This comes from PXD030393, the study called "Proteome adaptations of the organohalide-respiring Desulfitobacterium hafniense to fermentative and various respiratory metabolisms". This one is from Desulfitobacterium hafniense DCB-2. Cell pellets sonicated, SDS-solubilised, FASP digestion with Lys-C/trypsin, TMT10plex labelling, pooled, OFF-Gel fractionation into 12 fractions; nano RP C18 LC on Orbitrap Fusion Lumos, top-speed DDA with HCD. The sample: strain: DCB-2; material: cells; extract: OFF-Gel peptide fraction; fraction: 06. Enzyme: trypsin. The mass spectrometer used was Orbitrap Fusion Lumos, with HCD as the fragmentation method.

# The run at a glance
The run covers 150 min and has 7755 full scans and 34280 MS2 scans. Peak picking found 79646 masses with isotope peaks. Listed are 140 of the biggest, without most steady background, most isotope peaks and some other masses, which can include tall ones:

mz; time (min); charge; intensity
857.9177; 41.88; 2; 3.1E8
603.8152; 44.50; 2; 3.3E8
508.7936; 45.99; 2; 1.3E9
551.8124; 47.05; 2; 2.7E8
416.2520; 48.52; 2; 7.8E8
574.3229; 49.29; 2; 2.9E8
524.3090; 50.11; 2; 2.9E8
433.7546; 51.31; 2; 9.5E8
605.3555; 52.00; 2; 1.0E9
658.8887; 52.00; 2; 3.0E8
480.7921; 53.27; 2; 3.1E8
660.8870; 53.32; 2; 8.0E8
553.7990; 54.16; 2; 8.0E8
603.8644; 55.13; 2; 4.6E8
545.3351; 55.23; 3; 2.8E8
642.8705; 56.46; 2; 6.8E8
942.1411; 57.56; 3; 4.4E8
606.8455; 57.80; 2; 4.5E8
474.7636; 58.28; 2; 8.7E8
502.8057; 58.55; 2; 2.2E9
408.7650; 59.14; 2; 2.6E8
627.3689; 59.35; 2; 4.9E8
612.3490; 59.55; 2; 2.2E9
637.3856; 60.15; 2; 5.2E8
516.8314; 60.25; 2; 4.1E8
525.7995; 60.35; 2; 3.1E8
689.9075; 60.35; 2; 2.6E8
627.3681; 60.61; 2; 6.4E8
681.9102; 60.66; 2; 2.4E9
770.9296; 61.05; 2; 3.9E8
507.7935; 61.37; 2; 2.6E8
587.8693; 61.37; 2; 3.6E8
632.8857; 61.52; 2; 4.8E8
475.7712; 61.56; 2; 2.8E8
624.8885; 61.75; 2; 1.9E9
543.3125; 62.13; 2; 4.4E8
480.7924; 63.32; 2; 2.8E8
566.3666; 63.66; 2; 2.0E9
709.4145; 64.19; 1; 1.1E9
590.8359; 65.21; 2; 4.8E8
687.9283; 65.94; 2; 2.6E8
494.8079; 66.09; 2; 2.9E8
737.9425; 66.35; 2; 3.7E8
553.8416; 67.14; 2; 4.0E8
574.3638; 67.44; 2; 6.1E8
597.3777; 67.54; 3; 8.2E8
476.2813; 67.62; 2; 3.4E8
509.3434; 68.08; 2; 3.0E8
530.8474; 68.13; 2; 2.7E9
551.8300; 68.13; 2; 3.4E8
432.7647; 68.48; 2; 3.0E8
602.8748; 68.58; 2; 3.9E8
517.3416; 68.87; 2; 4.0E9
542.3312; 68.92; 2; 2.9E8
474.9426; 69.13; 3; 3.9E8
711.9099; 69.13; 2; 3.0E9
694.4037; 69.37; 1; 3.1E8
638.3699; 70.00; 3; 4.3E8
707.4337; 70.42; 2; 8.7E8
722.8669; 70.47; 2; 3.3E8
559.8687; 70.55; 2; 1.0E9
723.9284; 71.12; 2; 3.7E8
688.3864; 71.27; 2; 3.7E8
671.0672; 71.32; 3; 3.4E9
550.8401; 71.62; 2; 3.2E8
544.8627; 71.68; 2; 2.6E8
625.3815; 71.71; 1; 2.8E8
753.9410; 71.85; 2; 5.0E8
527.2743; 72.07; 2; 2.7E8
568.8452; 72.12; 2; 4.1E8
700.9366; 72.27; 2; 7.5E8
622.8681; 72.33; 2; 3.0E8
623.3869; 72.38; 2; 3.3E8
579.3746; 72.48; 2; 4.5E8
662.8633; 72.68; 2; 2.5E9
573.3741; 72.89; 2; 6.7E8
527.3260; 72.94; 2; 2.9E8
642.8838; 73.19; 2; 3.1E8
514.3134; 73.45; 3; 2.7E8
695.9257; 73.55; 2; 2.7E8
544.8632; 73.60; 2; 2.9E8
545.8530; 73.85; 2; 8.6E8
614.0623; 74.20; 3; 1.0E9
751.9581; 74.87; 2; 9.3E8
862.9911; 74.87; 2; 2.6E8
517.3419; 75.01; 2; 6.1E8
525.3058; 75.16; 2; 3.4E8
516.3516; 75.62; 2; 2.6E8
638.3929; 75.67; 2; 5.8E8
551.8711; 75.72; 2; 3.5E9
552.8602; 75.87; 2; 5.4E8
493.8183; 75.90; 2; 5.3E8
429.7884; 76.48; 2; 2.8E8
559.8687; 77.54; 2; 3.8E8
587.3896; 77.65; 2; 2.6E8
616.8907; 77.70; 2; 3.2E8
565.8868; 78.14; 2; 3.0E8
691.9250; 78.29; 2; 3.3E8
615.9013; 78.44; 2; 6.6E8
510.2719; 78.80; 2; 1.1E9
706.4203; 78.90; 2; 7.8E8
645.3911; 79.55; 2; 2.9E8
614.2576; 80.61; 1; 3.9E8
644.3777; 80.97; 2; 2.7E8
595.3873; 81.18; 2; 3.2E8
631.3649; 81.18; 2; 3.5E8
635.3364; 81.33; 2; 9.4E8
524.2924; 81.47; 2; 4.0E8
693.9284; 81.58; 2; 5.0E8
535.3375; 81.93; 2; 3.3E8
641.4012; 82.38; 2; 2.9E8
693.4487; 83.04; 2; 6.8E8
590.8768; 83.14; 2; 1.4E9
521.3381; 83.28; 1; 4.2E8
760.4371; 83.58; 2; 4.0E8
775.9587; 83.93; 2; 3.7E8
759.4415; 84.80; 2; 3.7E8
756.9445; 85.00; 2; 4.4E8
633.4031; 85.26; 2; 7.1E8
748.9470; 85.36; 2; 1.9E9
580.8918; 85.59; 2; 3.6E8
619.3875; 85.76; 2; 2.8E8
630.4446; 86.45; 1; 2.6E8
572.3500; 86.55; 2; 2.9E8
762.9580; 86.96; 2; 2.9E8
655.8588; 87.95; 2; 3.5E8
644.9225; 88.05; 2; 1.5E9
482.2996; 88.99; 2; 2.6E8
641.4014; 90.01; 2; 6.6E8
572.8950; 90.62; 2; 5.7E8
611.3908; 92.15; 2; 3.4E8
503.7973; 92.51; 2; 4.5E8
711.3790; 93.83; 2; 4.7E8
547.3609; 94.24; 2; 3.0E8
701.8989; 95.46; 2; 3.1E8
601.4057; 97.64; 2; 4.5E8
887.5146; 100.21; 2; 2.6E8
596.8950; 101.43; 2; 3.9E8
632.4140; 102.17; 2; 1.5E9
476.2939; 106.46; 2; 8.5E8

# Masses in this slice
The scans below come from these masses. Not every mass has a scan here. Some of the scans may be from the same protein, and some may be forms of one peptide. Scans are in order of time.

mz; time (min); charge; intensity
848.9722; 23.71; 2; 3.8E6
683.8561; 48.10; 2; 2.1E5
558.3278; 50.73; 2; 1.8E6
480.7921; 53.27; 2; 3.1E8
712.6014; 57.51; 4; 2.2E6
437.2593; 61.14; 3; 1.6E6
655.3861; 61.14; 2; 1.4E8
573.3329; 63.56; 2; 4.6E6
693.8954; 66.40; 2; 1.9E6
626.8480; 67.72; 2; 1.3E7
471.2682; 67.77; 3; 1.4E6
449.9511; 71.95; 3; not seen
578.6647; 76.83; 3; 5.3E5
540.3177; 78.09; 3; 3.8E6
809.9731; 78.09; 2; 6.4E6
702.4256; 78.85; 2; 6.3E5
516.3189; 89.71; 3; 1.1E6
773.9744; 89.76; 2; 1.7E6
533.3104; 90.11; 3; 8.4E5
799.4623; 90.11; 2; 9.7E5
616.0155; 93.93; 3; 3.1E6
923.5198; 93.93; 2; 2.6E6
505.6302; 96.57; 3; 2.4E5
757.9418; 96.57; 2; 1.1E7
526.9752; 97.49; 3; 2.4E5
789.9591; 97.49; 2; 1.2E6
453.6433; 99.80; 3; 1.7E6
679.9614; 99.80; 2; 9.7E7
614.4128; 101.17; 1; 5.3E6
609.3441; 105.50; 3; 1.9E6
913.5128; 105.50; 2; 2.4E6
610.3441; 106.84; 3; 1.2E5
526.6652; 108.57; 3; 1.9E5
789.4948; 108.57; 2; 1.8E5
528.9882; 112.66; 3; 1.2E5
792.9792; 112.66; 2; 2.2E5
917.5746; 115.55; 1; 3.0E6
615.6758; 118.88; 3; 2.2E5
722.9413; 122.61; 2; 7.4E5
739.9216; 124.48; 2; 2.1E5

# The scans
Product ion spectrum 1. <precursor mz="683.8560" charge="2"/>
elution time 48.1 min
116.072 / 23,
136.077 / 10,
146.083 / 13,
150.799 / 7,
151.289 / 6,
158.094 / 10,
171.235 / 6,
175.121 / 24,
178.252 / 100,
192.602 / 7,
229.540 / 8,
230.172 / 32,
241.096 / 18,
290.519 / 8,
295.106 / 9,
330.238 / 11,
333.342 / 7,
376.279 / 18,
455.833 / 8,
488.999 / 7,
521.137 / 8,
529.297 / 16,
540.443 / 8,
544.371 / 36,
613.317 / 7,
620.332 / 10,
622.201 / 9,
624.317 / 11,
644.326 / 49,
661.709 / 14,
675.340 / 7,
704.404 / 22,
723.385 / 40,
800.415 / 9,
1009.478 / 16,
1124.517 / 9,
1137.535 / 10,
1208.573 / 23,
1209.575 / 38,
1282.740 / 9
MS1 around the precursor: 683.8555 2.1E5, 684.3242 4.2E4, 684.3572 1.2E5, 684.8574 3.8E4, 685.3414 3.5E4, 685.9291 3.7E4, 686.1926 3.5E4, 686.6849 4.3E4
Peak annotations: 136.08 (imm(Y)), 158.09 (y1-NH3), 175.12 (y1), 230.17 (intact tag), 330.24 (a1), 529.30 (b3), 624.32 (y5), 644.33 (b4), 675.34 (p-NH3²⁺), 723.39 (y6), 800.42 (b6), 1009.48 (y9)
Possible identities:
1) [TMT6plex]-QGNDVGTQYR, 0.90

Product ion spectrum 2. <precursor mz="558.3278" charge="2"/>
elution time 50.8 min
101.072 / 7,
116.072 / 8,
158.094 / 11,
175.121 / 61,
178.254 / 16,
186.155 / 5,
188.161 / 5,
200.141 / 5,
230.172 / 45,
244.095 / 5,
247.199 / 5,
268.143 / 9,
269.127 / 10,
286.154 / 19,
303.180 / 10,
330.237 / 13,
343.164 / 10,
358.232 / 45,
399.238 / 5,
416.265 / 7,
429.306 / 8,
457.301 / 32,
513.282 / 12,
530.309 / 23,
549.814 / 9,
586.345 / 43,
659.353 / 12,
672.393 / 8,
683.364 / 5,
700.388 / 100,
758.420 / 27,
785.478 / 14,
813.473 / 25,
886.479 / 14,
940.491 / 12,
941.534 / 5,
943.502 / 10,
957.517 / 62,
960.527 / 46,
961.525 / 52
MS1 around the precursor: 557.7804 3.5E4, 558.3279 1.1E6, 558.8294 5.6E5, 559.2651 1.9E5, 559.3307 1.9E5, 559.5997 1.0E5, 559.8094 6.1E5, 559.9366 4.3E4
Peak annotations: 101.07 (imm(Q)), 158.09 (y1-NH3), 175.12 (y1), 230.17 (intact tag), 244.10 (int(EN)), 286.15 (y2-NH3), 303.18 (y2), 330.24 (a1), 343.16 (int(VEN)), 358.23 (b1), 399.24 (y3-NH3), 416.27 (y3), 429.31 (a2), 457.30 (b2), 513.28 (y4-NH3), 530.31 (y4), 549.81 (p-NH3²⁺), 586.35 (b3), 659.35 (y5), 672.39 (a4), 683.36 (b4-NH3), 700.39 (b4), 758.42 (y6), 785.48 (a5), 813.47 (b5), 941.53 (b6)
Possible identities:
1) [TMT6plex]-QVENIQR, 0.99

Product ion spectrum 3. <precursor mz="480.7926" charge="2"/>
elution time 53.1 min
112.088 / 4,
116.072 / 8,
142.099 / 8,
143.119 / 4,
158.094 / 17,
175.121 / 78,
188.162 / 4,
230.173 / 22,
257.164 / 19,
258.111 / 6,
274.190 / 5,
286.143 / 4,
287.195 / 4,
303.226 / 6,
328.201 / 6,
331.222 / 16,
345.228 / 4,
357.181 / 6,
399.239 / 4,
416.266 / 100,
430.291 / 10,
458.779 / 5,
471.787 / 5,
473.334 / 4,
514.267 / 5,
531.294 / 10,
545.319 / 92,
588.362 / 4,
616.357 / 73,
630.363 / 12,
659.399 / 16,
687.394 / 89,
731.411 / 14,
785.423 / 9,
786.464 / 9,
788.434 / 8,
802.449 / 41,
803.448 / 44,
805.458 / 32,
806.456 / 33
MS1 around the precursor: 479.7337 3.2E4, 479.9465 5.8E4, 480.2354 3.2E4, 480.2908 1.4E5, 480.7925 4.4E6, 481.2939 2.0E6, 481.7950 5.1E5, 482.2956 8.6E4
Peak annotations: 112.09 (imm(R-NH3)), 158.09 (y1-NH3), 175.12 (y1), 230.17 (intact tag), 257.16 (y2-NH3), 258.11 (int(DAA)), 274.19 (y2), 286.14 (int(VDA)), 303.23 (a1), 328.20 (y3-NH3), 331.22 (b1), 345.23 (y3), 357.18 (int(VDAA)), 399.24 (y4-NH3), 416.27 (y4), 430.29 (b2), 471.79 (p-H2O²⁺), 514.27 (y5-NH3), 531.29 (y5), 545.32 (b3), 588.36 (a4), 616.36 (b4), 630.36 (y6), 659.40 (a5), 687.39 (b5), 786.46 (b6)
Possible identities:
1) [TMT6plex]-TVDAAVR, 0.99

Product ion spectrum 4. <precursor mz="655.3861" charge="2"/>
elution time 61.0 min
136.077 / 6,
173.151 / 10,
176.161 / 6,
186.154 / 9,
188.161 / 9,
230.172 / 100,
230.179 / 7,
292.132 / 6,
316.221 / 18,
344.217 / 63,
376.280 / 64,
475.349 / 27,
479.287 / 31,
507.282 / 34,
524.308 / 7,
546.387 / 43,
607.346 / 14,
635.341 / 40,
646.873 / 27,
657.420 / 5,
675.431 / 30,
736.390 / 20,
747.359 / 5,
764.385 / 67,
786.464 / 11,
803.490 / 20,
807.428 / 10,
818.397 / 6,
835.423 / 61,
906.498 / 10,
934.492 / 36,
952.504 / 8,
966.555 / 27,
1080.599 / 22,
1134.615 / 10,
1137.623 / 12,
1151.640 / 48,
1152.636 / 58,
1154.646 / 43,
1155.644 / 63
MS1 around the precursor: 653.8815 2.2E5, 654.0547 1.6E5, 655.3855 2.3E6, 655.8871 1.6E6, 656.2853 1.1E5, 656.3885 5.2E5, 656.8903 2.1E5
Peak annotations: 136.08 (imm(Y)), 230.17 (intact tag), 292.13 (int(YQ)), 316.22 (a1), 344.22 (b1), 376.28 (y1), 475.35 (y2), 479.29 (a2), 507.28 (b2), 546.39 (y3), 607.35 (a3), 635.34 (b3), 646.87 (p-NH3²⁺), 657.42 (y4-H2O), 675.43 (y4), 736.39 (a4), 747.36 (b4-NH3), 764.39 (b4), 786.46 (y5-NH3), 803.49 (y5), 807.43 (a5), 818.40 (b5-NH3), 835.42 (b5), 906.50 (a6), 934.49 (b6), 966.56 (y6)
Possible identities:
1) [TMT6plex]-NYQEAVK[TMT6plex], 0.99

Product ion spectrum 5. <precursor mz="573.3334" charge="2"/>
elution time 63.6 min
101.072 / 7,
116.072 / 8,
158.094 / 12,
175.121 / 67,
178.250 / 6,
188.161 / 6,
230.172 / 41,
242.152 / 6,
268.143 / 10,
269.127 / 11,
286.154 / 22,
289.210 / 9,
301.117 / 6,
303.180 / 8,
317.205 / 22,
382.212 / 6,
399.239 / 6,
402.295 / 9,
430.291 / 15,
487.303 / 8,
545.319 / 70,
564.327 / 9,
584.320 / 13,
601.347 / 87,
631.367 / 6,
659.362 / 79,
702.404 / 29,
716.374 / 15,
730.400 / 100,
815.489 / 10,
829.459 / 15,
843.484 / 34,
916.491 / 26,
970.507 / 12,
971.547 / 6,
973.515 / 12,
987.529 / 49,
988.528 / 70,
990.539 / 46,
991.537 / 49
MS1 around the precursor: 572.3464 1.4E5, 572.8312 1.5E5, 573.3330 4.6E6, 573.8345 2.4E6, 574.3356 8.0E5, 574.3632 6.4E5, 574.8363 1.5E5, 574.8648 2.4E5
Peak annotations: 101.07 (imm(Q)), 158.09 (y1-NH3), 175.12 (y1), 230.17 (intact tag), 242.15 (int(LQ)), 286.15 (y2-NH3), 289.21 (a1), 301.12 (int(DNA)), 303.18 (y2), 317.21 (b1), 399.24 (y3-NH3), 402.30 (a2), 430.29 (b2), 487.30 (y4), 545.32 (b3), 564.33 (p-H2O²⁺), 584.32 (y5-NH3), 601.35 (y5), 631.37 (a4), 659.36 (b4), 702.40 (a5), 716.37 (y6), 730.40 (b5), 815.49 (a6), 829.46 (y7), 843.48 (b6), 971.55 (b7)
Possible identities:
1) [TMT6plex]-SIDNALQR, 0.99

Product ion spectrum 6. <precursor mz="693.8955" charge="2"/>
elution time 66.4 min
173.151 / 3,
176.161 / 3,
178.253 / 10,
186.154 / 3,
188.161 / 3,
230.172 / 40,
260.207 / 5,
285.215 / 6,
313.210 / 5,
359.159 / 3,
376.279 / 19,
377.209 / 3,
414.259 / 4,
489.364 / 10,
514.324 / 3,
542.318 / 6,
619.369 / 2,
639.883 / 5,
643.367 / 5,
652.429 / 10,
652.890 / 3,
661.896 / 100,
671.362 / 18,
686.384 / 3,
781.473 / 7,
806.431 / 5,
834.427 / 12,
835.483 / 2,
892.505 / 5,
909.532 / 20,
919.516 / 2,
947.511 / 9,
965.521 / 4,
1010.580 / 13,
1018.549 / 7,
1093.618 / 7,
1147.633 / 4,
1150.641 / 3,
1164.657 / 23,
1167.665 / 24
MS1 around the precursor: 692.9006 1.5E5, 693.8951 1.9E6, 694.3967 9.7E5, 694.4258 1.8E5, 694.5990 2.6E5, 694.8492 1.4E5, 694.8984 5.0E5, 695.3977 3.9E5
Peak annotations: 230.17 (intact tag), 359.16 (int(TQE)), 376.28 (y1), 377.21 (b1), 414.26 (b2-CH4SO), 489.36 (y2), 542.32 (b3-CH4SO), 652.43 (y3), 661.90 (p-CH4SO²⁺), 671.36 (b4-CH4SO), 781.47 (y4), 834.43 (b5-CH4SO), 892.51 (y5-NH3), 909.53 (y5), 947.51 (b6-CH4SO), 1010.58 (y6)
Possible identities:
1) [TMT6plex]-M[Oxidation]TQEYLK[TMT6plex], 0.99

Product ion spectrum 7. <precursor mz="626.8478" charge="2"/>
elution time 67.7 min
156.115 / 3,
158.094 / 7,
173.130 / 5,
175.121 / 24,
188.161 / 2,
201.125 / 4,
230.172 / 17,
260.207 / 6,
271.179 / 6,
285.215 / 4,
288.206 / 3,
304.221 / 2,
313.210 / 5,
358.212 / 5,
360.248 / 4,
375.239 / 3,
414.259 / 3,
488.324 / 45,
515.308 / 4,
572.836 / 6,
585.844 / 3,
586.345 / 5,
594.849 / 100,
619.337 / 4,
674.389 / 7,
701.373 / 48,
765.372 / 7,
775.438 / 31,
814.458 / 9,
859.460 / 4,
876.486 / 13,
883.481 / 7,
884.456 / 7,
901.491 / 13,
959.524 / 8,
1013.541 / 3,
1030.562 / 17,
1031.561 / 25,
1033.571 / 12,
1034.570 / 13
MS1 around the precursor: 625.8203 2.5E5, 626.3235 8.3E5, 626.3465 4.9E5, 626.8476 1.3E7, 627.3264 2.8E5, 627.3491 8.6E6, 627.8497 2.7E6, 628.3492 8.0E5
Peak annotations: 158.09 (y1-NH3), 175.12 (y1), 230.17 (intact tag), 271.18 (y2-NH3), 288.21 (y2), 358.21 (y3-NH3), 375.24 (y3), 414.26 (b2-CH4SO), 488.32 (y4), 515.31 (b3-CH4SO), 586.35 (b4-CH4SO), 594.85 (p-CH4SO²⁺), 674.39 (y6), 701.37 (b5-CH4SO), 765.37 (b5), 775.44 (y7), 814.46 (b6-CH4SO), 859.46 (y8-NH3), 876.49 (y8), 901.49 (b7-CH4SO)
Possible identities:
1) [TMT6plex]-M[Oxidation]TTADLSLR, 0.99

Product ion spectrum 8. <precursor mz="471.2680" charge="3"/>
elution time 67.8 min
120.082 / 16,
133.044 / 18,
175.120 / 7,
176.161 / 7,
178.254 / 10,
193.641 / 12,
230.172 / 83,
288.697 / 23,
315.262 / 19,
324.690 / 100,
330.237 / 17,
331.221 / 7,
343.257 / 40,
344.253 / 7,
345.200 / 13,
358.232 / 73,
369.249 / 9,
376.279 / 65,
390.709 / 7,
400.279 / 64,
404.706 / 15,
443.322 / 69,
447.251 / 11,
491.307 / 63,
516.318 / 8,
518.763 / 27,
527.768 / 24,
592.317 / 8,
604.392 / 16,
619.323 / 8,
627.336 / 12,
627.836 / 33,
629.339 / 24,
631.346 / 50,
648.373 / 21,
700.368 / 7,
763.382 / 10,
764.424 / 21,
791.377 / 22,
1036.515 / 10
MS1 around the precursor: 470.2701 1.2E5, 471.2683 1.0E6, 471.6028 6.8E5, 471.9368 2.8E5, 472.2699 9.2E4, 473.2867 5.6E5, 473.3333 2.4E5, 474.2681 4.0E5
Peak annotations: 120.08 (imm(F)), 133.04 (imm(C(cam))), 193.64 (b1²⁺), 230.17 (intact tag), 324.69 (b3²⁺), 376.28 (y1), 404.71 (b4²⁺), 491.31 (y2), 516.32 (b2-NH3), 518.76 (b6²⁺), 604.39 (y3), 631.35 (b3-NH3), 648.37 (b3), 764.42 (y4), 791.38 (b4-NH3), 1036.52 (b6)
Possible identities:
1) [TMT6plex]-RFDC[Carbamidomethyl]LDK[TMT6plex], 0.99

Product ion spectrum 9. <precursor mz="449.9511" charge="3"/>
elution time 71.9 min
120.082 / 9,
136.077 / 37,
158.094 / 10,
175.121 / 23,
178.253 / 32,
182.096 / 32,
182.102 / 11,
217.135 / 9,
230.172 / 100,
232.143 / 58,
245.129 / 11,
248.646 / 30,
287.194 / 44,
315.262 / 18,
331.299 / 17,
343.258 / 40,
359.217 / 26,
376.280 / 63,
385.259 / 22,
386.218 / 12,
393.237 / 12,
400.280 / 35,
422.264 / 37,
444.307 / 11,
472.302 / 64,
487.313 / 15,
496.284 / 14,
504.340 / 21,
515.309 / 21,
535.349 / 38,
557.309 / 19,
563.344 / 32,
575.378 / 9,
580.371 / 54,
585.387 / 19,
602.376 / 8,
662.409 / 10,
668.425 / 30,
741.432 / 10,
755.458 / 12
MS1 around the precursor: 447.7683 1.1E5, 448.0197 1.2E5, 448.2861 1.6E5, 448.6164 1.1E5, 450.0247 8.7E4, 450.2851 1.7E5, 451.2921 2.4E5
Peak annotations: 230.17 (intact tag), 359.22 (b1), 376.28 (y1), 444.31 (a2), 472.30 (b2), 487.31 (y2-NH3), 504.34 (y2), 575.38 (y3), 585.39 (b3), 662.41 (y4), 668.43 (b4-H2O), 755.46 (b5-H2O)
Possible identities:
1) [TMT6plex]-ELITSAQK[TMT6plex], 0.99

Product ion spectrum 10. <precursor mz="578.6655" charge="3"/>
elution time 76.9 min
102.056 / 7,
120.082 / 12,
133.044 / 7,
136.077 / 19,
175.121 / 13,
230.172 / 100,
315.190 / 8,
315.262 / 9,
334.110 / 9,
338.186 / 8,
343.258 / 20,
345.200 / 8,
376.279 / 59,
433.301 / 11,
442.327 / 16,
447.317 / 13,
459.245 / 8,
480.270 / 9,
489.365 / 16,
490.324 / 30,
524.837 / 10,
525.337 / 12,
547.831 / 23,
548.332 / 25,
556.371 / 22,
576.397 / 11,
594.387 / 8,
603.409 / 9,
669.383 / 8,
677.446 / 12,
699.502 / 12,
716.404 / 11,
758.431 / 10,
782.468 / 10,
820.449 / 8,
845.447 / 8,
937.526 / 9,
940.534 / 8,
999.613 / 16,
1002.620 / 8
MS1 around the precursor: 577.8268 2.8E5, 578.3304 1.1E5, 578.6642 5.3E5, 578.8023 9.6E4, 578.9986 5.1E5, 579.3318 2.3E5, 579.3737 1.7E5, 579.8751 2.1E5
Peak annotations: 102.06 (imm(E)), 133.04 (imm(C(cam))), 230.17 (intact tag), 315.26 (a1), 343.26 (b1), 376.28 (y1), 442.33 (b2), 490.32 (y2), 556.37 (b3), 603.41 (y3), 716.40 (b4), 845.45 (b5)
Possible identities:
1) [TMT6plex]-LVNC[Carbamidomethyl]ETANLNK[TMT6plex], 0.99

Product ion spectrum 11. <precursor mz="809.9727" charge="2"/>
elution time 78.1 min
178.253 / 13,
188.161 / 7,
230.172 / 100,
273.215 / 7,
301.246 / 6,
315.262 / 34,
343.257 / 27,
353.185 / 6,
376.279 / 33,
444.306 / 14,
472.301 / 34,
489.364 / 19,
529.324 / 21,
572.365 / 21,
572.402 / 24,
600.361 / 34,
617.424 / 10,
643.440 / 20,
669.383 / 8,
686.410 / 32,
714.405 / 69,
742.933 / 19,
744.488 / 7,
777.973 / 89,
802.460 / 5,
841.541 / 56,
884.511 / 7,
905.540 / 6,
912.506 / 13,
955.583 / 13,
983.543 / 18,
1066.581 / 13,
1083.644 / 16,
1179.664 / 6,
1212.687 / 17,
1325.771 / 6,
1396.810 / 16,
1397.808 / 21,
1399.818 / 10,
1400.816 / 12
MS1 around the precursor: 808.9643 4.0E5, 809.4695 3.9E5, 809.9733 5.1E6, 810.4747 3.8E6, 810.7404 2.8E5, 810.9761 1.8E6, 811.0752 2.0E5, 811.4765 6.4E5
Peak annotations: 230.17 (intact tag), 315.26 (a1), 343.26 (b1), 376.28 (y1), 444.31 (a2), 472.30 (b2), 489.36 (y2), 529.32 (b3), 572.37 (a4), 572.40 (y3-CH4SO), 600.36 (b4), 643.44 (y4-CH4SO), 686.41 (a5), 714.41 (b5), 744.49 (y5-CH4SO), 777.97 (p-CH4SO²⁺), 841.54 (y6-CH4SO), 884.51 (a7), 905.54 (y6), 912.51 (b7), 955.58 (y7-CH4SO), 983.54 (b8), 1066.58 (b9-CH4SO), 1083.64 (y9-CH4SO), 1179.66 (b10-CH4SO), 1212.69 (y10-CH4SO)
Possible identities:
1) [TMT6plex]-IEGANPTAM[Oxidation]LK[TMT6plex], 0.99

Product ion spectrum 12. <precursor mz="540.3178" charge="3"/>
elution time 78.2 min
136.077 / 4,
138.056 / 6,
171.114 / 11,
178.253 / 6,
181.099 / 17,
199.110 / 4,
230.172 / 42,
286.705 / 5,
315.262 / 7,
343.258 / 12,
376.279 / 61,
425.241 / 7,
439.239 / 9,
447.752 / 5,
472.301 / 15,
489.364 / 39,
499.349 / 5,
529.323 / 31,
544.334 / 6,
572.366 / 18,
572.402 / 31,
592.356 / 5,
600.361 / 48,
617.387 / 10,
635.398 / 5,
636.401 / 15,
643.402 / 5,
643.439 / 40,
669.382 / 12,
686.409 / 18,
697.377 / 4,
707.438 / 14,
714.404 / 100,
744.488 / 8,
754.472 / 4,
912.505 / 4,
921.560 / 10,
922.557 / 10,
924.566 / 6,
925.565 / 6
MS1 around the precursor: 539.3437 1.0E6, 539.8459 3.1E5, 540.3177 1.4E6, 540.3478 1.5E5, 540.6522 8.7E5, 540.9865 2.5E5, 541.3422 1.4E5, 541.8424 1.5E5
The same neutral mass as scan 11, in a different charge state and at about the same time. Shared peaks include scan 11's b1, b2, b3, b4, b5, b7, y1 and y2.
Peak annotations: 171.11 (int(PT-CO)), 181.10 (int(PT-H2O)), 199.11 (int(PT)), 230.17 (intact tag), 315.26 (a1), 343.26 (b1), 376.28 (y1), 472.30 (b2), 489.36 (y2), 529.32 (b3), 572.37 (a4), 572.40 (y3-CH4SO), 600.36 (b4), 636.40 (y3), 643.44 (y4-CH4SO), 686.41 (a5), 697.38 (b5-NH3), 707.44 (y4), 714.40 (b5), 744.49 (y5-CH4SO), 912.51 (b7)
Possible identities:
1) [TMT6plex]-IEGANPTAM[Oxidation]LK[TMT6plex], 0.99

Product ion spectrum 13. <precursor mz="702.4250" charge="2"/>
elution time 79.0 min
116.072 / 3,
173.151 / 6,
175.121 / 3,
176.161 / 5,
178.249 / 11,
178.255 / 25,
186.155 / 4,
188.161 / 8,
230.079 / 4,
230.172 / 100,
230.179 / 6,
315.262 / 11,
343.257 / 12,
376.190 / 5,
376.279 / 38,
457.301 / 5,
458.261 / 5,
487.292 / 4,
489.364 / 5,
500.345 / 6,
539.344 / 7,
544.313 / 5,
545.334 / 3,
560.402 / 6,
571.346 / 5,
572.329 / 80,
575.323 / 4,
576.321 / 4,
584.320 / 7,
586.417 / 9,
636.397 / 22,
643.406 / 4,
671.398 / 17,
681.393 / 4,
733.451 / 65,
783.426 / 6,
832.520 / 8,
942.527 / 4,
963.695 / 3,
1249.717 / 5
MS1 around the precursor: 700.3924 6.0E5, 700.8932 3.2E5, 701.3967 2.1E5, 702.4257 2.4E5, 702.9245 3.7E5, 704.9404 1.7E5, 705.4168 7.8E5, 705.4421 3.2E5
Peak annotations: 230.08 (int(ND)), 230.17 (intact tag), 315.26 (a1), 343.26 (b1), 376.28 (y1), 457.30 (b2), 539.34 (y2), 572.33 (b3), 636.40 (y3), 643.41 (a4), 671.40 (b4), 733.45 (y4), 832.52 (y5)
Possible identities:
1) [TMT6plex]-INDVPPYK[TMT6plex], 0.99

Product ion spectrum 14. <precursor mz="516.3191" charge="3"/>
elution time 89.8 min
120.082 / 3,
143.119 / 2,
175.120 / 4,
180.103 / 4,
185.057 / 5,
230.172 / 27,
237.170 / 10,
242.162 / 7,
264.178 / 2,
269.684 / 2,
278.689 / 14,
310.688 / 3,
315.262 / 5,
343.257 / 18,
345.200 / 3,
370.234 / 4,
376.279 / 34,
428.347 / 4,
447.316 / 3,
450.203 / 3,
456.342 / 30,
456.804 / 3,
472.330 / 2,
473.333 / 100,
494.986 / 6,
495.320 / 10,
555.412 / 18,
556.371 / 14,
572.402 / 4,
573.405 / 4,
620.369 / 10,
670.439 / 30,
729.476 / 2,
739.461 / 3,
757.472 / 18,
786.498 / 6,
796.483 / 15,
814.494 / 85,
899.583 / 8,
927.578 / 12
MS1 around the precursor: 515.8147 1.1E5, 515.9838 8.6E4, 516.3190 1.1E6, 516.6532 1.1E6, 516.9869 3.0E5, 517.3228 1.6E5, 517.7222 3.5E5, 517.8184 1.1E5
Peak annotations: 230.17 (intact tag), 237.17 (y2²⁺), 278.69 (y3-CH4SO²⁺), 310.69 (y3²⁺), 315.26 (a1), 343.26 (b1), 376.28 (y1), 428.35 (a2), 456.34 (b2), 473.33 (y2), 494.99 (p-CH4SO³⁺), 495.32 (p-CH4SO³⁺ iso1), 555.41 (b3), 556.37 (y3-CH4SO), 620.37 (y3), 670.44 (b4), 729.48 (a5), 739.46 (b5-H2O), 757.47 (b5), 786.50 (a6), 796.48 (b6-H2O), 814.49 (b6), 899.58 (a7), 927.58 (b7)
Possible identities:
1) [TMT6plex]-LIVDSGIM[Oxidation]PK[TMT6plex], 0.99

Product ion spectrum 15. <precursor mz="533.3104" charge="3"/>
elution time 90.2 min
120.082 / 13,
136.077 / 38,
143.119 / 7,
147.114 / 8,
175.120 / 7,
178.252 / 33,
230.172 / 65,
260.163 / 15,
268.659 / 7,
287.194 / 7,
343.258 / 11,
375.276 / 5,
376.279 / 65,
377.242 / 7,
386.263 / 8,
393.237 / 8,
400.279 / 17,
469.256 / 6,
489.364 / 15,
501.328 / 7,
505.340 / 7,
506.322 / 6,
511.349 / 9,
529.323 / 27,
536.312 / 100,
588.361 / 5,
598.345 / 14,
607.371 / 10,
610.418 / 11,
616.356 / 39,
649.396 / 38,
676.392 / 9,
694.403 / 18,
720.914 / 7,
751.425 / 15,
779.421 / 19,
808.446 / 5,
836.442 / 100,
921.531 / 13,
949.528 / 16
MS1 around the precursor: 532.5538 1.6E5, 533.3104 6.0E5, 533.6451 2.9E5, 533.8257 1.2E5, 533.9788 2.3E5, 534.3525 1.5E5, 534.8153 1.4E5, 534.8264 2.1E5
Peak annotations: 136.08 (imm(Y)), 230.17 (intact tag), 268.66 (y2²⁺), 287.19 (b1), 376.28 (y1), 400.28 (b2), 501.33 (a3), 529.32 (b3), 536.31 (y2), 588.36 (a4), 598.35 (b4-H2O), 616.36 (b4), 649.40 (y3), 751.43 (a5), 779.42 (b5), 808.45 (a6), 836.44 (b6), 921.53 (a7), 949.53 (b7)
Possible identities:
1) [TMT6plex]-GLESYGIIC[Carbamidomethyl]K[TMT6plex], 0.99

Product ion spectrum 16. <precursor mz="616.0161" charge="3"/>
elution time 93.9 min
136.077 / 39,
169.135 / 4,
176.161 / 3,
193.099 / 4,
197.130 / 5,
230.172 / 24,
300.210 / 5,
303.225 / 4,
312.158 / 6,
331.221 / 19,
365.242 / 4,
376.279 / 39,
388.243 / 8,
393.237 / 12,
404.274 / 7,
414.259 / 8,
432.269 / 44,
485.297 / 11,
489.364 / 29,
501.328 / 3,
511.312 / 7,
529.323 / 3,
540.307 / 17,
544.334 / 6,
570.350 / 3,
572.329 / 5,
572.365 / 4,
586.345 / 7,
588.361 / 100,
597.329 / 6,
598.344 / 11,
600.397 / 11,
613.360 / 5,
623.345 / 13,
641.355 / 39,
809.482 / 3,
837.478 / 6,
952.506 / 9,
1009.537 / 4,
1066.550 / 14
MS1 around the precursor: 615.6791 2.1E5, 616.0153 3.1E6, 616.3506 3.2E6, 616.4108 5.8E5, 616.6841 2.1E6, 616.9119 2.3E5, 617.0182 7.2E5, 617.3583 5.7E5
Peak annotations: 136.08 (imm(Y)), 169.14 (int(PV-CO)), 197.13 (int(PV)), 230.17 (intact tag), 312.16 (int(PVD)), 365.24 (a1), 376.28 (y1), 393.24 (b1), 489.36 (y2), 540.31 (b2), 600.40 (y3-NH3), 613.36 (a3), 623.35 (b3-H2O), 641.36 (b3), 809.48 (a5), 837.48 (b5), 952.51 (b6), 1009.54 (b7), 1066.55 (b8)
Possible identities:
1) [TMT6plex]-YFTPVDGGYQIK[TMT6plex], 0.99

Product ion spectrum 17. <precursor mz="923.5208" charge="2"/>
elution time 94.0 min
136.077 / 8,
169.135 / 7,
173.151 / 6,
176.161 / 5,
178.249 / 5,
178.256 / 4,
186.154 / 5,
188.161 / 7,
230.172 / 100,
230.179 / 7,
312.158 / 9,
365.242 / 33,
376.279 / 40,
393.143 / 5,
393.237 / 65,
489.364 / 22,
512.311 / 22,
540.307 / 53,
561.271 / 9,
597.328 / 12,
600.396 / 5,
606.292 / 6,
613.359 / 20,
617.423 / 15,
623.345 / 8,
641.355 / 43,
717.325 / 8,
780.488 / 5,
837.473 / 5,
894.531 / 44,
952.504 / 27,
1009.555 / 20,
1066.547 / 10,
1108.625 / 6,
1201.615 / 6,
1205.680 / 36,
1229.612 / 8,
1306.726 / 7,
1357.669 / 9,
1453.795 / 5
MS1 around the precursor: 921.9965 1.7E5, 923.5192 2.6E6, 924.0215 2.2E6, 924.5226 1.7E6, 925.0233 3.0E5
The same neutral mass as scan 16, at another charge and at about the same time. The peaks in common include that scan's b1, b2, b3, b5, b6, b8, y1 and y2.
Peak annotations: 136.08 (imm(Y)), 230.17 (intact tag), 312.16 (int(PVD)), 365.24 (a1), 376.28 (y1), 393.14 (int(DGGY)), 393.24 (b1), 489.36 (y2), 512.31 (a2), 540.31 (b2), 600.40 (y3-NH3), 613.36 (a3), 617.42 (y3), 623.35 (b3-H2O), 641.36 (b3), 780.49 (y4), 837.47 (b5), 894.53 (y6), 952.50 (b6), 1009.56 (y7), 1066.55 (b8), 1108.63 (y8), 1201.62 (a9), 1205.68 (y9), 1229.61 (b9), 1306.73 (y10), 1357.67 (b10), 1453.80 (y11)
Possible identities:
1) [TMT6plex]-YFTPVDGGYQIK[TMT6plex], 0.99

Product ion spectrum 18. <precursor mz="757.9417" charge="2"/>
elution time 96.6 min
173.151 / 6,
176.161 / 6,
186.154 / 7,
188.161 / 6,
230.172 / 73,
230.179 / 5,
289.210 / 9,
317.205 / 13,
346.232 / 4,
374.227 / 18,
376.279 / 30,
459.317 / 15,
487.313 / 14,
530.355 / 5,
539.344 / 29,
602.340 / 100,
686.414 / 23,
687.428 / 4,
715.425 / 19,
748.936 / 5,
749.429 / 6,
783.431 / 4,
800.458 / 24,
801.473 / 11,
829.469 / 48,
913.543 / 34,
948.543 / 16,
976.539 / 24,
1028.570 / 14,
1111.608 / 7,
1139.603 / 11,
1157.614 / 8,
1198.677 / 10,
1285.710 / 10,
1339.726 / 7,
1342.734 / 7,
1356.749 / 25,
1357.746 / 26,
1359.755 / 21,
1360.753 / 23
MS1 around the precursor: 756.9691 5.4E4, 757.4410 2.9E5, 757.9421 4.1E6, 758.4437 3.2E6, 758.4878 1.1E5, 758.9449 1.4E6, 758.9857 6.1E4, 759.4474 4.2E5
Peak annotations: 230.17 (intact tag), 289.21 (a1), 317.21 (b1), 346.23 (a2), 374.23 (b2), 376.28 (y1), 459.32 (a3), 487.31 (b3), 539.34 (y2), 602.34 (b4), 686.41 (y3), 687.43 (a5), 715.43 (b5), 748.94 (p-H2O²⁺), 749.43 (p-NH3²⁺), 783.43 (y4-NH3), 800.46 (y4), 801.47 (a6), 829.47 (b6), 913.54 (y5), 948.54 (a7), 976.54 (b7), 1028.57 (y6), 1111.61 (a8), 1139.60 (b8), 1198.68 (y8)
Possible identities:
1) [TMT6plex]-SGLDLNFYK[TMT6plex], 0.99

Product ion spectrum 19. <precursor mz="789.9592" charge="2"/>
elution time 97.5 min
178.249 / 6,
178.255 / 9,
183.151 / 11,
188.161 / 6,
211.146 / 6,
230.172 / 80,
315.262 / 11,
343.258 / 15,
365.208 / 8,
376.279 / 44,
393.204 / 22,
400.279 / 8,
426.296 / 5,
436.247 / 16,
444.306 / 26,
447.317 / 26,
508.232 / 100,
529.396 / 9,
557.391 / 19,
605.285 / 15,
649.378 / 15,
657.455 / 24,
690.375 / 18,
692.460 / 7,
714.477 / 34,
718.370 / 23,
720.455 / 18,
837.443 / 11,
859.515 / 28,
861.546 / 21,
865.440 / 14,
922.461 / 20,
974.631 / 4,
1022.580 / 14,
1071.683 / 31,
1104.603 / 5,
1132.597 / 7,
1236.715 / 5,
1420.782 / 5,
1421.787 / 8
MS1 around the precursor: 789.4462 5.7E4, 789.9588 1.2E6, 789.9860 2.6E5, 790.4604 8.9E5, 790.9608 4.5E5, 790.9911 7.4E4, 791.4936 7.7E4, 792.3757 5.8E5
Peak annotations: 183.15 (int(PI-CO)), 211.15 (int(PI)), 230.17 (intact tag), 365.21 (a1), 376.28 (y1), 393.20 (b1), 447.32 (y2), 508.23 (b2), 605.29 (b3), 657.46 (y4), 690.38 (a4), 714.48 (y5), 718.37 (b4), 837.44 (a5), 861.55 (y6), 865.44 (b5), 922.46 (b6), 974.63 (y7), 1071.68 (y8), 1104.60 (a8), 1132.60 (b8)
Possible identities:
1) [TMT6plex]-M[Dioxidation]DPIFGPIAK[TMT6plex], 0.90

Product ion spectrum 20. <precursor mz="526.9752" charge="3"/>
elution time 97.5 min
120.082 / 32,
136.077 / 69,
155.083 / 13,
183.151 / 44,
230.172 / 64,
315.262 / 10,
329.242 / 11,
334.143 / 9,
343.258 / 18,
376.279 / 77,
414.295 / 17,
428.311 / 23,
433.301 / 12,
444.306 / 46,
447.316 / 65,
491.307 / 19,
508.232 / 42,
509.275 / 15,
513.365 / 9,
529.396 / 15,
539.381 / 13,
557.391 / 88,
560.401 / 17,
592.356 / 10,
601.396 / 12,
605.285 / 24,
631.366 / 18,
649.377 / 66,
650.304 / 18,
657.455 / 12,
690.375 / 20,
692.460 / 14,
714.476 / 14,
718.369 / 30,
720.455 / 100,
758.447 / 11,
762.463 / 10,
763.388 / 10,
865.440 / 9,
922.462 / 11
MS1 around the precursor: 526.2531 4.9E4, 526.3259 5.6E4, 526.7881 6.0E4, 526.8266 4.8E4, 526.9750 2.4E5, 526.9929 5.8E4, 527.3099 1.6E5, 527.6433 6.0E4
The same neutral mass as scan 19, in a different charge state and at about the same time. Shared peaks include scan 19's b3, b4, b5, b6, y1, y2, y4 and y5.
Peak annotations: 120.08 (imm(F)), 230.17 (intact tag), 376.28 (y1), 447.32 (y2), 508.23 (b2), 560.40 (y3), 605.29 (b3), 657.46 (y4), 690.38 (a4), 714.48 (y5), 718.37 (b4), 865.44 (b5), 922.46 (b6)
Possible identities:
1) [TMT6plex]-M[Dioxidation]DPIFGPIAK[TMT6plex], 0.90

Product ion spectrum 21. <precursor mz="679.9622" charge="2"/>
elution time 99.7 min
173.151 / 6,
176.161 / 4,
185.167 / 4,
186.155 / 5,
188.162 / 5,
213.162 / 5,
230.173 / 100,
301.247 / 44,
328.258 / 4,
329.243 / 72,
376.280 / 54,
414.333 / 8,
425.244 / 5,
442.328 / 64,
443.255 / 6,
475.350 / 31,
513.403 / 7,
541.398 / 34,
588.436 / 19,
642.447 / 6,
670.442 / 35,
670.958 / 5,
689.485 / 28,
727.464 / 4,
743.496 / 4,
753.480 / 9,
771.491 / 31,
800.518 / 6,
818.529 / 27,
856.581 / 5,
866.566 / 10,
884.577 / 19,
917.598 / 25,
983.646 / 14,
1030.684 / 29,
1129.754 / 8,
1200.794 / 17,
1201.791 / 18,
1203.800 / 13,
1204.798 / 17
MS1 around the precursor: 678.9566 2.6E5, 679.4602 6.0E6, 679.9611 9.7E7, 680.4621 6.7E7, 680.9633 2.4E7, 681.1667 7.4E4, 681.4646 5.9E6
Peak annotations: 185.17 (int(LV-CO)), 213.16 (int(LV)), 230.17 (intact tag), 301.25 (a1), 329.24 (b1), 376.28 (y1), 414.33 (a2), 442.33 (b2), 443.26 (int(LVET)), 475.35 (y2), 513.40 (a3), 541.40 (b3), 588.44 (y3), 642.45 (a4), 670.44 (b4), 670.96 (p-H2O²⁺), 689.49 (y4), 743.50 (a5), 753.48 (b5-H2O), 771.49 (b5), 800.52 (y5-H2O), 818.53 (y5), 856.58 (a6), 866.57 (b6-H2O), 884.58 (b6), 917.60 (y6), 983.65 (b7), 1030.68 (y7)
Possible identities:
1) [TMT6plex]-VLVETLVK[TMT6plex], 0.99

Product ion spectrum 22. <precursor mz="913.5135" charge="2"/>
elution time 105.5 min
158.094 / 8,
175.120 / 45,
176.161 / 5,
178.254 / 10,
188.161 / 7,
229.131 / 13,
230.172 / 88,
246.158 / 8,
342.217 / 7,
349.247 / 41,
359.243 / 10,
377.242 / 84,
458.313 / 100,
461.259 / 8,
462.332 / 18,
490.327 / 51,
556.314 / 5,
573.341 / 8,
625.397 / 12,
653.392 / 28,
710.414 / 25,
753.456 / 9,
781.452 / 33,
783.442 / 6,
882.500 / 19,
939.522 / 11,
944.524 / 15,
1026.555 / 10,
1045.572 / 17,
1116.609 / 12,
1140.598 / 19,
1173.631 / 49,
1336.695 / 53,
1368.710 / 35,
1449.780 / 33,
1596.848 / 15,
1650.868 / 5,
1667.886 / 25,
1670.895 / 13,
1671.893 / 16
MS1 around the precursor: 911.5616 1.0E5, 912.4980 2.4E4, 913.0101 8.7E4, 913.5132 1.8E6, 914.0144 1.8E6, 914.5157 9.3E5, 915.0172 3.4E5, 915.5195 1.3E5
Peak annotations: 158.09 (y1-NH3), 175.12 (y1), 229.13 (y2-NH3), 230.17 (intact tag), 246.16 (y2), 342.22 (y3-NH3), 349.25 (a1), 359.24 (y3), 377.24 (b1), 458.31 (y4), 462.33 (a2), 490.33 (b2), 556.31 (y5-NH3), 573.34 (y5), 625.40 (a3), 653.39 (b3), 710.41 (b4), 753.46 (a5), 781.45 (b5), 783.44 (y7-NH3), 882.50 (b6), 939.52 (b7), 944.52 (y9), 1026.56 (b8), 1045.57 (y10), 1116.61 (y11), 1140.60 (b9), 1173.63 (y12), 1336.70 (y13), 1368.71 (b11), 1449.78 (y14)
Possible identities:
1) [TMT6plex]-FLYGATGSNLDVLAR, 0.99

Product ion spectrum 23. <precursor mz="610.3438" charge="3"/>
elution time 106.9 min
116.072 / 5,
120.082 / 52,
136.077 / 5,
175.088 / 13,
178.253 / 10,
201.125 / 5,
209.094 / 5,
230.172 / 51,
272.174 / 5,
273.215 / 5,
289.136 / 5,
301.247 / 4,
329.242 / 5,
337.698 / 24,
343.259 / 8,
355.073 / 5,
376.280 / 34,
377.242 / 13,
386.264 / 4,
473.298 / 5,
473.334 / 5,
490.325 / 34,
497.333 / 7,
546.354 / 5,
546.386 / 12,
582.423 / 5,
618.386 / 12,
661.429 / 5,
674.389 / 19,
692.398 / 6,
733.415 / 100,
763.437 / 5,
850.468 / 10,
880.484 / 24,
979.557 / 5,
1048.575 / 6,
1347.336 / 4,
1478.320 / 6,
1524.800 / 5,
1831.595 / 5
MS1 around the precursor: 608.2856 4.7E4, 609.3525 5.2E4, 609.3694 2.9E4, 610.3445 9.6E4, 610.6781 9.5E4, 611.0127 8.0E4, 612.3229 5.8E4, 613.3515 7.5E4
Peak annotations: 120.08 (imm(F)), 230.17 (intact tag), 376.28 (y1), 377.24 (b1), 473.30 (y2-NH3), 490.33 (b2), 618.39 (b3), 674.39 (y3-H2O), 692.40 (y3), 733.42 (b4), 763.44 (y4), 850.47 (y5), 880.48 (b5), 979.56 (b6), 1048.58 (b7-H2O)
Possible identities:
1) [TMT6plex]-FLQDFVSAW[Oxidation]NK[TMT6plex], 0.75
2) other, 0.25

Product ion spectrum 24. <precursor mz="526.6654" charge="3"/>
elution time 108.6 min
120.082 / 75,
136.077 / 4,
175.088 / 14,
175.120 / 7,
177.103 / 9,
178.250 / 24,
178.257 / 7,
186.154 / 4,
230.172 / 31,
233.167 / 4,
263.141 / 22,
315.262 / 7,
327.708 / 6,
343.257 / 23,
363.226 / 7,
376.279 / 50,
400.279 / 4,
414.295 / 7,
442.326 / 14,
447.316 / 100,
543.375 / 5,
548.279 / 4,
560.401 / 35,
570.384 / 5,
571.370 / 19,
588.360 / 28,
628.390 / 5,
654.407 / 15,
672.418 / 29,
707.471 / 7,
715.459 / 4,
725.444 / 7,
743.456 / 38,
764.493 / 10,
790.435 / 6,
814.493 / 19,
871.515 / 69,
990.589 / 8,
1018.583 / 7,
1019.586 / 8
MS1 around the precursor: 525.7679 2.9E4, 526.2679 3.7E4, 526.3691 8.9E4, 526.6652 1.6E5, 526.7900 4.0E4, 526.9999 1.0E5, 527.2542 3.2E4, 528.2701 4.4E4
Peak annotations: 120.08 (imm(F)), 230.17 (intact tag), 315.26 (a1), 343.26 (b1), 376.28 (y1), 442.33 (b2), 447.32 (y2), 543.38 (a3), 560.40 (y3), 571.37 (b3), 654.41 (b4-H2O), 672.42 (b4), 707.47 (y4), 715.46 (a5), 725.44 (b5-H2O), 743.46 (b5), 764.49 (y5), 814.49 (b6), 871.52 (b7), 990.59 (y8-NH3), 1018.58 (b8), 1019.59 (b8 iso1)
Possible identities:
1) [TMT6plex]-LVETAAGFLAK[TMT6plex], 0.99

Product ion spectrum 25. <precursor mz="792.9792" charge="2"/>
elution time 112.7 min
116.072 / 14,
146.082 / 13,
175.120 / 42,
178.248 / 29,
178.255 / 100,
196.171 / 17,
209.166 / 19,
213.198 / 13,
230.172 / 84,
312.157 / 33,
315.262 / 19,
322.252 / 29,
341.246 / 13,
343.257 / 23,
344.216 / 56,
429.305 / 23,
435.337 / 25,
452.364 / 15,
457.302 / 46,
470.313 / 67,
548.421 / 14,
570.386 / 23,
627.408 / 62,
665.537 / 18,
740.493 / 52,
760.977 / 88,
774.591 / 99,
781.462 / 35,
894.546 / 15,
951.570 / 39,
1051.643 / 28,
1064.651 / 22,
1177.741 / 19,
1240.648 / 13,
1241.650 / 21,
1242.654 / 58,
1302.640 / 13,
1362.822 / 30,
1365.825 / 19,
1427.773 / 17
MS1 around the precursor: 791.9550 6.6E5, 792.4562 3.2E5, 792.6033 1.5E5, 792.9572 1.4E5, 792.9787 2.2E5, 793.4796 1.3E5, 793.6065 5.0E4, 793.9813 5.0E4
Peak annotations: 175.12 (y1), 230.17 (intact tag), 312.16 (int(PVD)), 344.22 (b1), 429.31 (a2), 457.30 (b2), 470.31 (y4-CH4SO), 570.39 (b3), 627.41 (b4), 740.49 (b5), 760.98 (p-CH4SO²⁺), 781.46 (y7-CH4SO), 894.55 (y8-CH4SO), 951.57 (y9-CH4SO), 1051.64 (b8), 1064.65 (y10-CH4SO), 1177.74 (y11-CH4SO)
Possible identities:
1) [TMT6plex]-NLLGLPVDIM[Oxidation]VR, 0.99

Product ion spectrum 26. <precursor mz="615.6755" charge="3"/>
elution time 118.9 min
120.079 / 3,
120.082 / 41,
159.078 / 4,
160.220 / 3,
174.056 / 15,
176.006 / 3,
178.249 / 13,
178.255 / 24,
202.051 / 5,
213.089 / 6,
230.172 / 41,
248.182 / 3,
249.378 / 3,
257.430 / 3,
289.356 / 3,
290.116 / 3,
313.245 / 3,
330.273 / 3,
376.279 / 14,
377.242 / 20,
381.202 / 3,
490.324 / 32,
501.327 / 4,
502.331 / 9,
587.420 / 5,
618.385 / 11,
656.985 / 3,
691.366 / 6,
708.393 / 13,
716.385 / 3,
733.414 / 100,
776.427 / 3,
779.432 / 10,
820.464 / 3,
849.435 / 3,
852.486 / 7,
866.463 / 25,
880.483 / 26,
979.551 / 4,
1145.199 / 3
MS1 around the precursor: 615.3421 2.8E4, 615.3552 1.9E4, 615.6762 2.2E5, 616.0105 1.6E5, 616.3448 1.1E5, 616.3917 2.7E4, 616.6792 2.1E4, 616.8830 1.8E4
Peak annotations: 120.08 (imm(F)), 159.08 (int(SA)), 230.17 (intact tag), 290.12 (int(AW[Dioxidation])), 376.28 (y1), 377.24 (b1), 490.32 (b2), 618.39 (b3), 691.37 (y3-NH3), 708.39 (y3), 716.39 (b4-NH3), 733.41 (b4), 779.43 (y4), 849.44 (y5-NH3), 852.49 (a5), 866.46 (y5), 880.48 (b5), 979.55 (b6)
Possible identities:
1) [TMT6plex]-FLQDFVSAW[Dioxidation]NK[TMT6plex], 0.90

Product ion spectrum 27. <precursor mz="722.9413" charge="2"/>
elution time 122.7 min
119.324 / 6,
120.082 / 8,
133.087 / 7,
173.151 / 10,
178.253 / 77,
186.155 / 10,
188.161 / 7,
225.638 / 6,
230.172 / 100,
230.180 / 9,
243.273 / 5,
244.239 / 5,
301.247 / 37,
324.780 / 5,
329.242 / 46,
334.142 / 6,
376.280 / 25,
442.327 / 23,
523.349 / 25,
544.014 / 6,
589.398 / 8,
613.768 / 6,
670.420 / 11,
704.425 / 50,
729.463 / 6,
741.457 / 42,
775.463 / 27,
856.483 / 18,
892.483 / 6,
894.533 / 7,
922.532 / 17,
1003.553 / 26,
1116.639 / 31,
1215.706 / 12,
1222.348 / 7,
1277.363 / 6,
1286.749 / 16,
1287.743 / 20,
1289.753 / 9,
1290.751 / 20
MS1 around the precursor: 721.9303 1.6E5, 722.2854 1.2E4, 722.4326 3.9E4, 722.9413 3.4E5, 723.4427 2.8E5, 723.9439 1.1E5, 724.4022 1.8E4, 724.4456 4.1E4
Peak annotations: 120.08 (imm(F)), 230.17 (intact tag), 301.25 (a1), 329.24 (b1), 334.14 (int(FDA)), 376.28 (y1), 442.33 (b2), 523.35 (y2), 589.40 (b3), 670.42 (y3), 704.43 (b4), 741.46 (y4), 775.46 (b5), 856.48 (y5), 894.53 (a6), 922.53 (b6), 1003.55 (y6), 1116.64 (y7)
Possible identities:
1) [TMT6plex]-VLFDAFFK[TMT6plex], 0.99

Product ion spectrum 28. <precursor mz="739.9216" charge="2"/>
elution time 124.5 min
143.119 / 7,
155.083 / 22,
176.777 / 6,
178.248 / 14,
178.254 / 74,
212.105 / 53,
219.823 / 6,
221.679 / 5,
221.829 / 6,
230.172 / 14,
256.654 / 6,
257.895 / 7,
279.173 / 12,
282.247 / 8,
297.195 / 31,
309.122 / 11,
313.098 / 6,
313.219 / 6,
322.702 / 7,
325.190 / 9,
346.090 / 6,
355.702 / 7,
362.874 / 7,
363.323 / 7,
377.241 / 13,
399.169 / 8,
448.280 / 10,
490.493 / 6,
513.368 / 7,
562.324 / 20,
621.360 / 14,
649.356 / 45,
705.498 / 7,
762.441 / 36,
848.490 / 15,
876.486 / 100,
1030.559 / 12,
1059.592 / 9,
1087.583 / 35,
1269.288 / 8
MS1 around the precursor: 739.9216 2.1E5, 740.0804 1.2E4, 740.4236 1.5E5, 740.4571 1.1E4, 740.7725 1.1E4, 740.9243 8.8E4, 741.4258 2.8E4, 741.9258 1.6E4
Peak annotations: 155.08 (int(PG)), 212.11 (int(NP)), 230.17 (intact tag), 279.17 (y2), 325.19 (int(LNP)), 377.24 (b1), 448.28 (b2), 562.32 (b3), 621.36 (a4), 649.36 (b4), 762.44 (b5), 848.49 (a6), 876.49 (b6), 1030.56 (b8), 1059.59 (a9), 1087.58 (b9)
Possible identities:
1) [TMT6plex]-FANSLNPGGILF, 0.99

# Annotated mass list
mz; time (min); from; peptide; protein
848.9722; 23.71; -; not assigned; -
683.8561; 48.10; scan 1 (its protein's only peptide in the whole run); [TMT6plex]-QGNDVGTQYR; msrB (rests on one peptide)
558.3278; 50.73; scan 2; [TMT6plex]-QVENIQR; whiA
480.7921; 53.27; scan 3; [TMT6plex]-TVDAAVR; whiA
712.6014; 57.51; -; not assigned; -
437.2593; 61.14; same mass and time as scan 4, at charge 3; [TMT6plex]-NYQEAVK[TMT6plex]; rplA
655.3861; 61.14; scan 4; [TMT6plex]-NYQEAVK[TMT6plex]; rplA
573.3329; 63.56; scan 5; [TMT6plex]-SIDNALQR; RNA polymerase, sigma-24 subunit, ECF subfamily (B8G1U6)
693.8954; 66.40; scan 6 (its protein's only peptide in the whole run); [TMT6plex]-M[Oxidation]TQEYLK[TMT6plex]; EcsC family protein (B8FV54) (rests on one peptide)
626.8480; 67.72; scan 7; [TMT6plex]-M[Oxidation]TTADLSLR; katG
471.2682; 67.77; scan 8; [TMT6plex]-RFDC[Carbamidomethyl]LDK[TMT6plex]; potA
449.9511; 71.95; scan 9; [TMT6plex]-ELITSAQK[TMT6plex]; phospholipase D (B8FYT7)
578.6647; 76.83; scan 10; [TMT6plex]-LVNC[Carbamidomethyl]ETANLNK[TMT6plex]; whiA
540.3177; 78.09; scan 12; [TMT6plex]-IEGANPTAM[Oxidation]LK[TMT6plex]; Peptidase M24 (B8FWU0)
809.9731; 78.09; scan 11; [TMT6plex]-IEGANPTAM[Oxidation]LK[TMT6plex]; Peptidase M24 (B8FWU0)
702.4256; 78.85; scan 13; [TMT6plex]-INDVPPYK[TMT6plex]; potA
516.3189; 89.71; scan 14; [TMT6plex]-LIVDSGIM[Oxidation]PK[TMT6plex]; phospholipase D (B8FYT7)
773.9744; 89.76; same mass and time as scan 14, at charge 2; [TMT6plex]-LIVDSGIM[Oxidation]PK[TMT6plex]; phospholipase D (B8FYT7)
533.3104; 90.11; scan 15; [TMT6plex]-GLESYGIIC[Carbamidomethyl]K[TMT6plex]; Metal-binding protein (B8FWS8)
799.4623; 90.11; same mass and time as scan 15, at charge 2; [TMT6plex]-GLESYGIIC[Carbamidomethyl]K[TMT6plex]; Metal-binding protein (B8FWS8)
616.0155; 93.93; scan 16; [TMT6plex]-YFTPVDGGYQIK[TMT6plex]; protein-glutamate O-methyltransferase (B8FTW8)
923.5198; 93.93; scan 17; [TMT6plex]-YFTPVDGGYQIK[TMT6plex]; protein-glutamate O-methyltransferase (B8FTW8)
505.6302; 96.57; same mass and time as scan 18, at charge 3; [TMT6plex]-SGLDLNFYK[TMT6plex]; protein-glutamate O-methyltransferase (B8FTW8)
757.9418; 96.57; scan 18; [TMT6plex]-SGLDLNFYK[TMT6plex]; protein-glutamate O-methyltransferase (B8FTW8)
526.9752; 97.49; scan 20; [TMT6plex]-M[Dioxidation]DPIFGPIAK[TMT6plex]; katG
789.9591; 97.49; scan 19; [TMT6plex]-M[Dioxidation]DPIFGPIAK[TMT6plex]; katG
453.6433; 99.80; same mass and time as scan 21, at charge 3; [TMT6plex]-VLVETLVK[TMT6plex]; rplA
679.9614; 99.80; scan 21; [TMT6plex]-VLVETLVK[TMT6plex]; rplA
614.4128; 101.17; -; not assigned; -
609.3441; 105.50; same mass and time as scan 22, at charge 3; [TMT6plex]-FLYGATGSNLDVLAR; Peptidase M24 (B8FWU0)
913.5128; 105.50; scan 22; [TMT6plex]-FLYGATGSNLDVLAR; Peptidase M24 (B8FWU0)
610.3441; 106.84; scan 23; [TMT6plex]-FLQDFVSAW[Oxidation]NK[TMT6plex] (uncertain); katG, if the peptide is right
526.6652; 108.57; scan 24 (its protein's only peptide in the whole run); [TMT6plex]-LVETAAGFLAK[TMT6plex]; Transcriptional regulator, AbrB family (B8FZB9) (rests on one peptide)
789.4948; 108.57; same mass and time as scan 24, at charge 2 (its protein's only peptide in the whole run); [TMT6plex]-LVETAAGFLAK[TMT6plex]; Transcriptional regulator, AbrB family (B8FZB9) (rests on one peptide)
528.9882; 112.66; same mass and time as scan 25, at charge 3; [TMT6plex]-NLLGLPVDIM[Oxidation]VR; whiA
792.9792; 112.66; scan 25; [TMT6plex]-NLLGLPVDIM[Oxidation]VR; whiA
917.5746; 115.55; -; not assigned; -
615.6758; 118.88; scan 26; [TMT6plex]-FLQDFVSAW[Dioxidation]NK[TMT6plex]; katG
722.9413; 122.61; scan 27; [TMT6plex]-VLFDAFFK[TMT6plex]; protein-glutamate O-methyltransferase (B8FTW8)
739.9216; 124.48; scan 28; [TMT6plex]-FANSLNPGGILF; protein-glutamate O-methyltransferase (B8FTW8)

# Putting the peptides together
- Scans 2, 3, 10 and 25: 4 peptides of Probable cell division protein WhiA (whiA, B8FXW4). These scans cover residues 64-75 and 223-247 of its 317 residues.
- Scans 4 and 21: 2 peptides of Large ribosomal subunit protein uL1 (rplA, B8G1V1). These scans cover residues 7-13 and 191-198 of its 230 residues.
- Scans 7, 19, 20 and 26: 3 peptides of Catalase-peroxidase (katG, Q24YU1). These scans cover residues 367-385 and 710-720 of its 730 residues. Scan 23 may belong here too.
- Scans 8 and 13: 2 peptides of Spermidine/putrescine import ATP-binding protein PotA (potA, Q24XJ2). These scans cover residues 69-76 and 258-264 of its 348 residues.
- Scans 9 and 14: 2 peptides of phospholipase D (Dhaf_2987, B8FYT7). These scans cover residues 56-63 and 249-258 of its 349 residues.
- Scans 11, 12 and 22: 2 peptides of Peptidase M24 (Dhaf_4587, B8FWU0). These scans cover residues 289-299 and 439-453 of its 590 residues.
- Scans 16, 17, 18, 27 and 28: 4 peptides of protein-glutamate O-methyltransferase (Dhaf_4203, B8FTW8). These scans cover residues 20-28, 60-67, 166-177 and 224-235 of its 264 residues.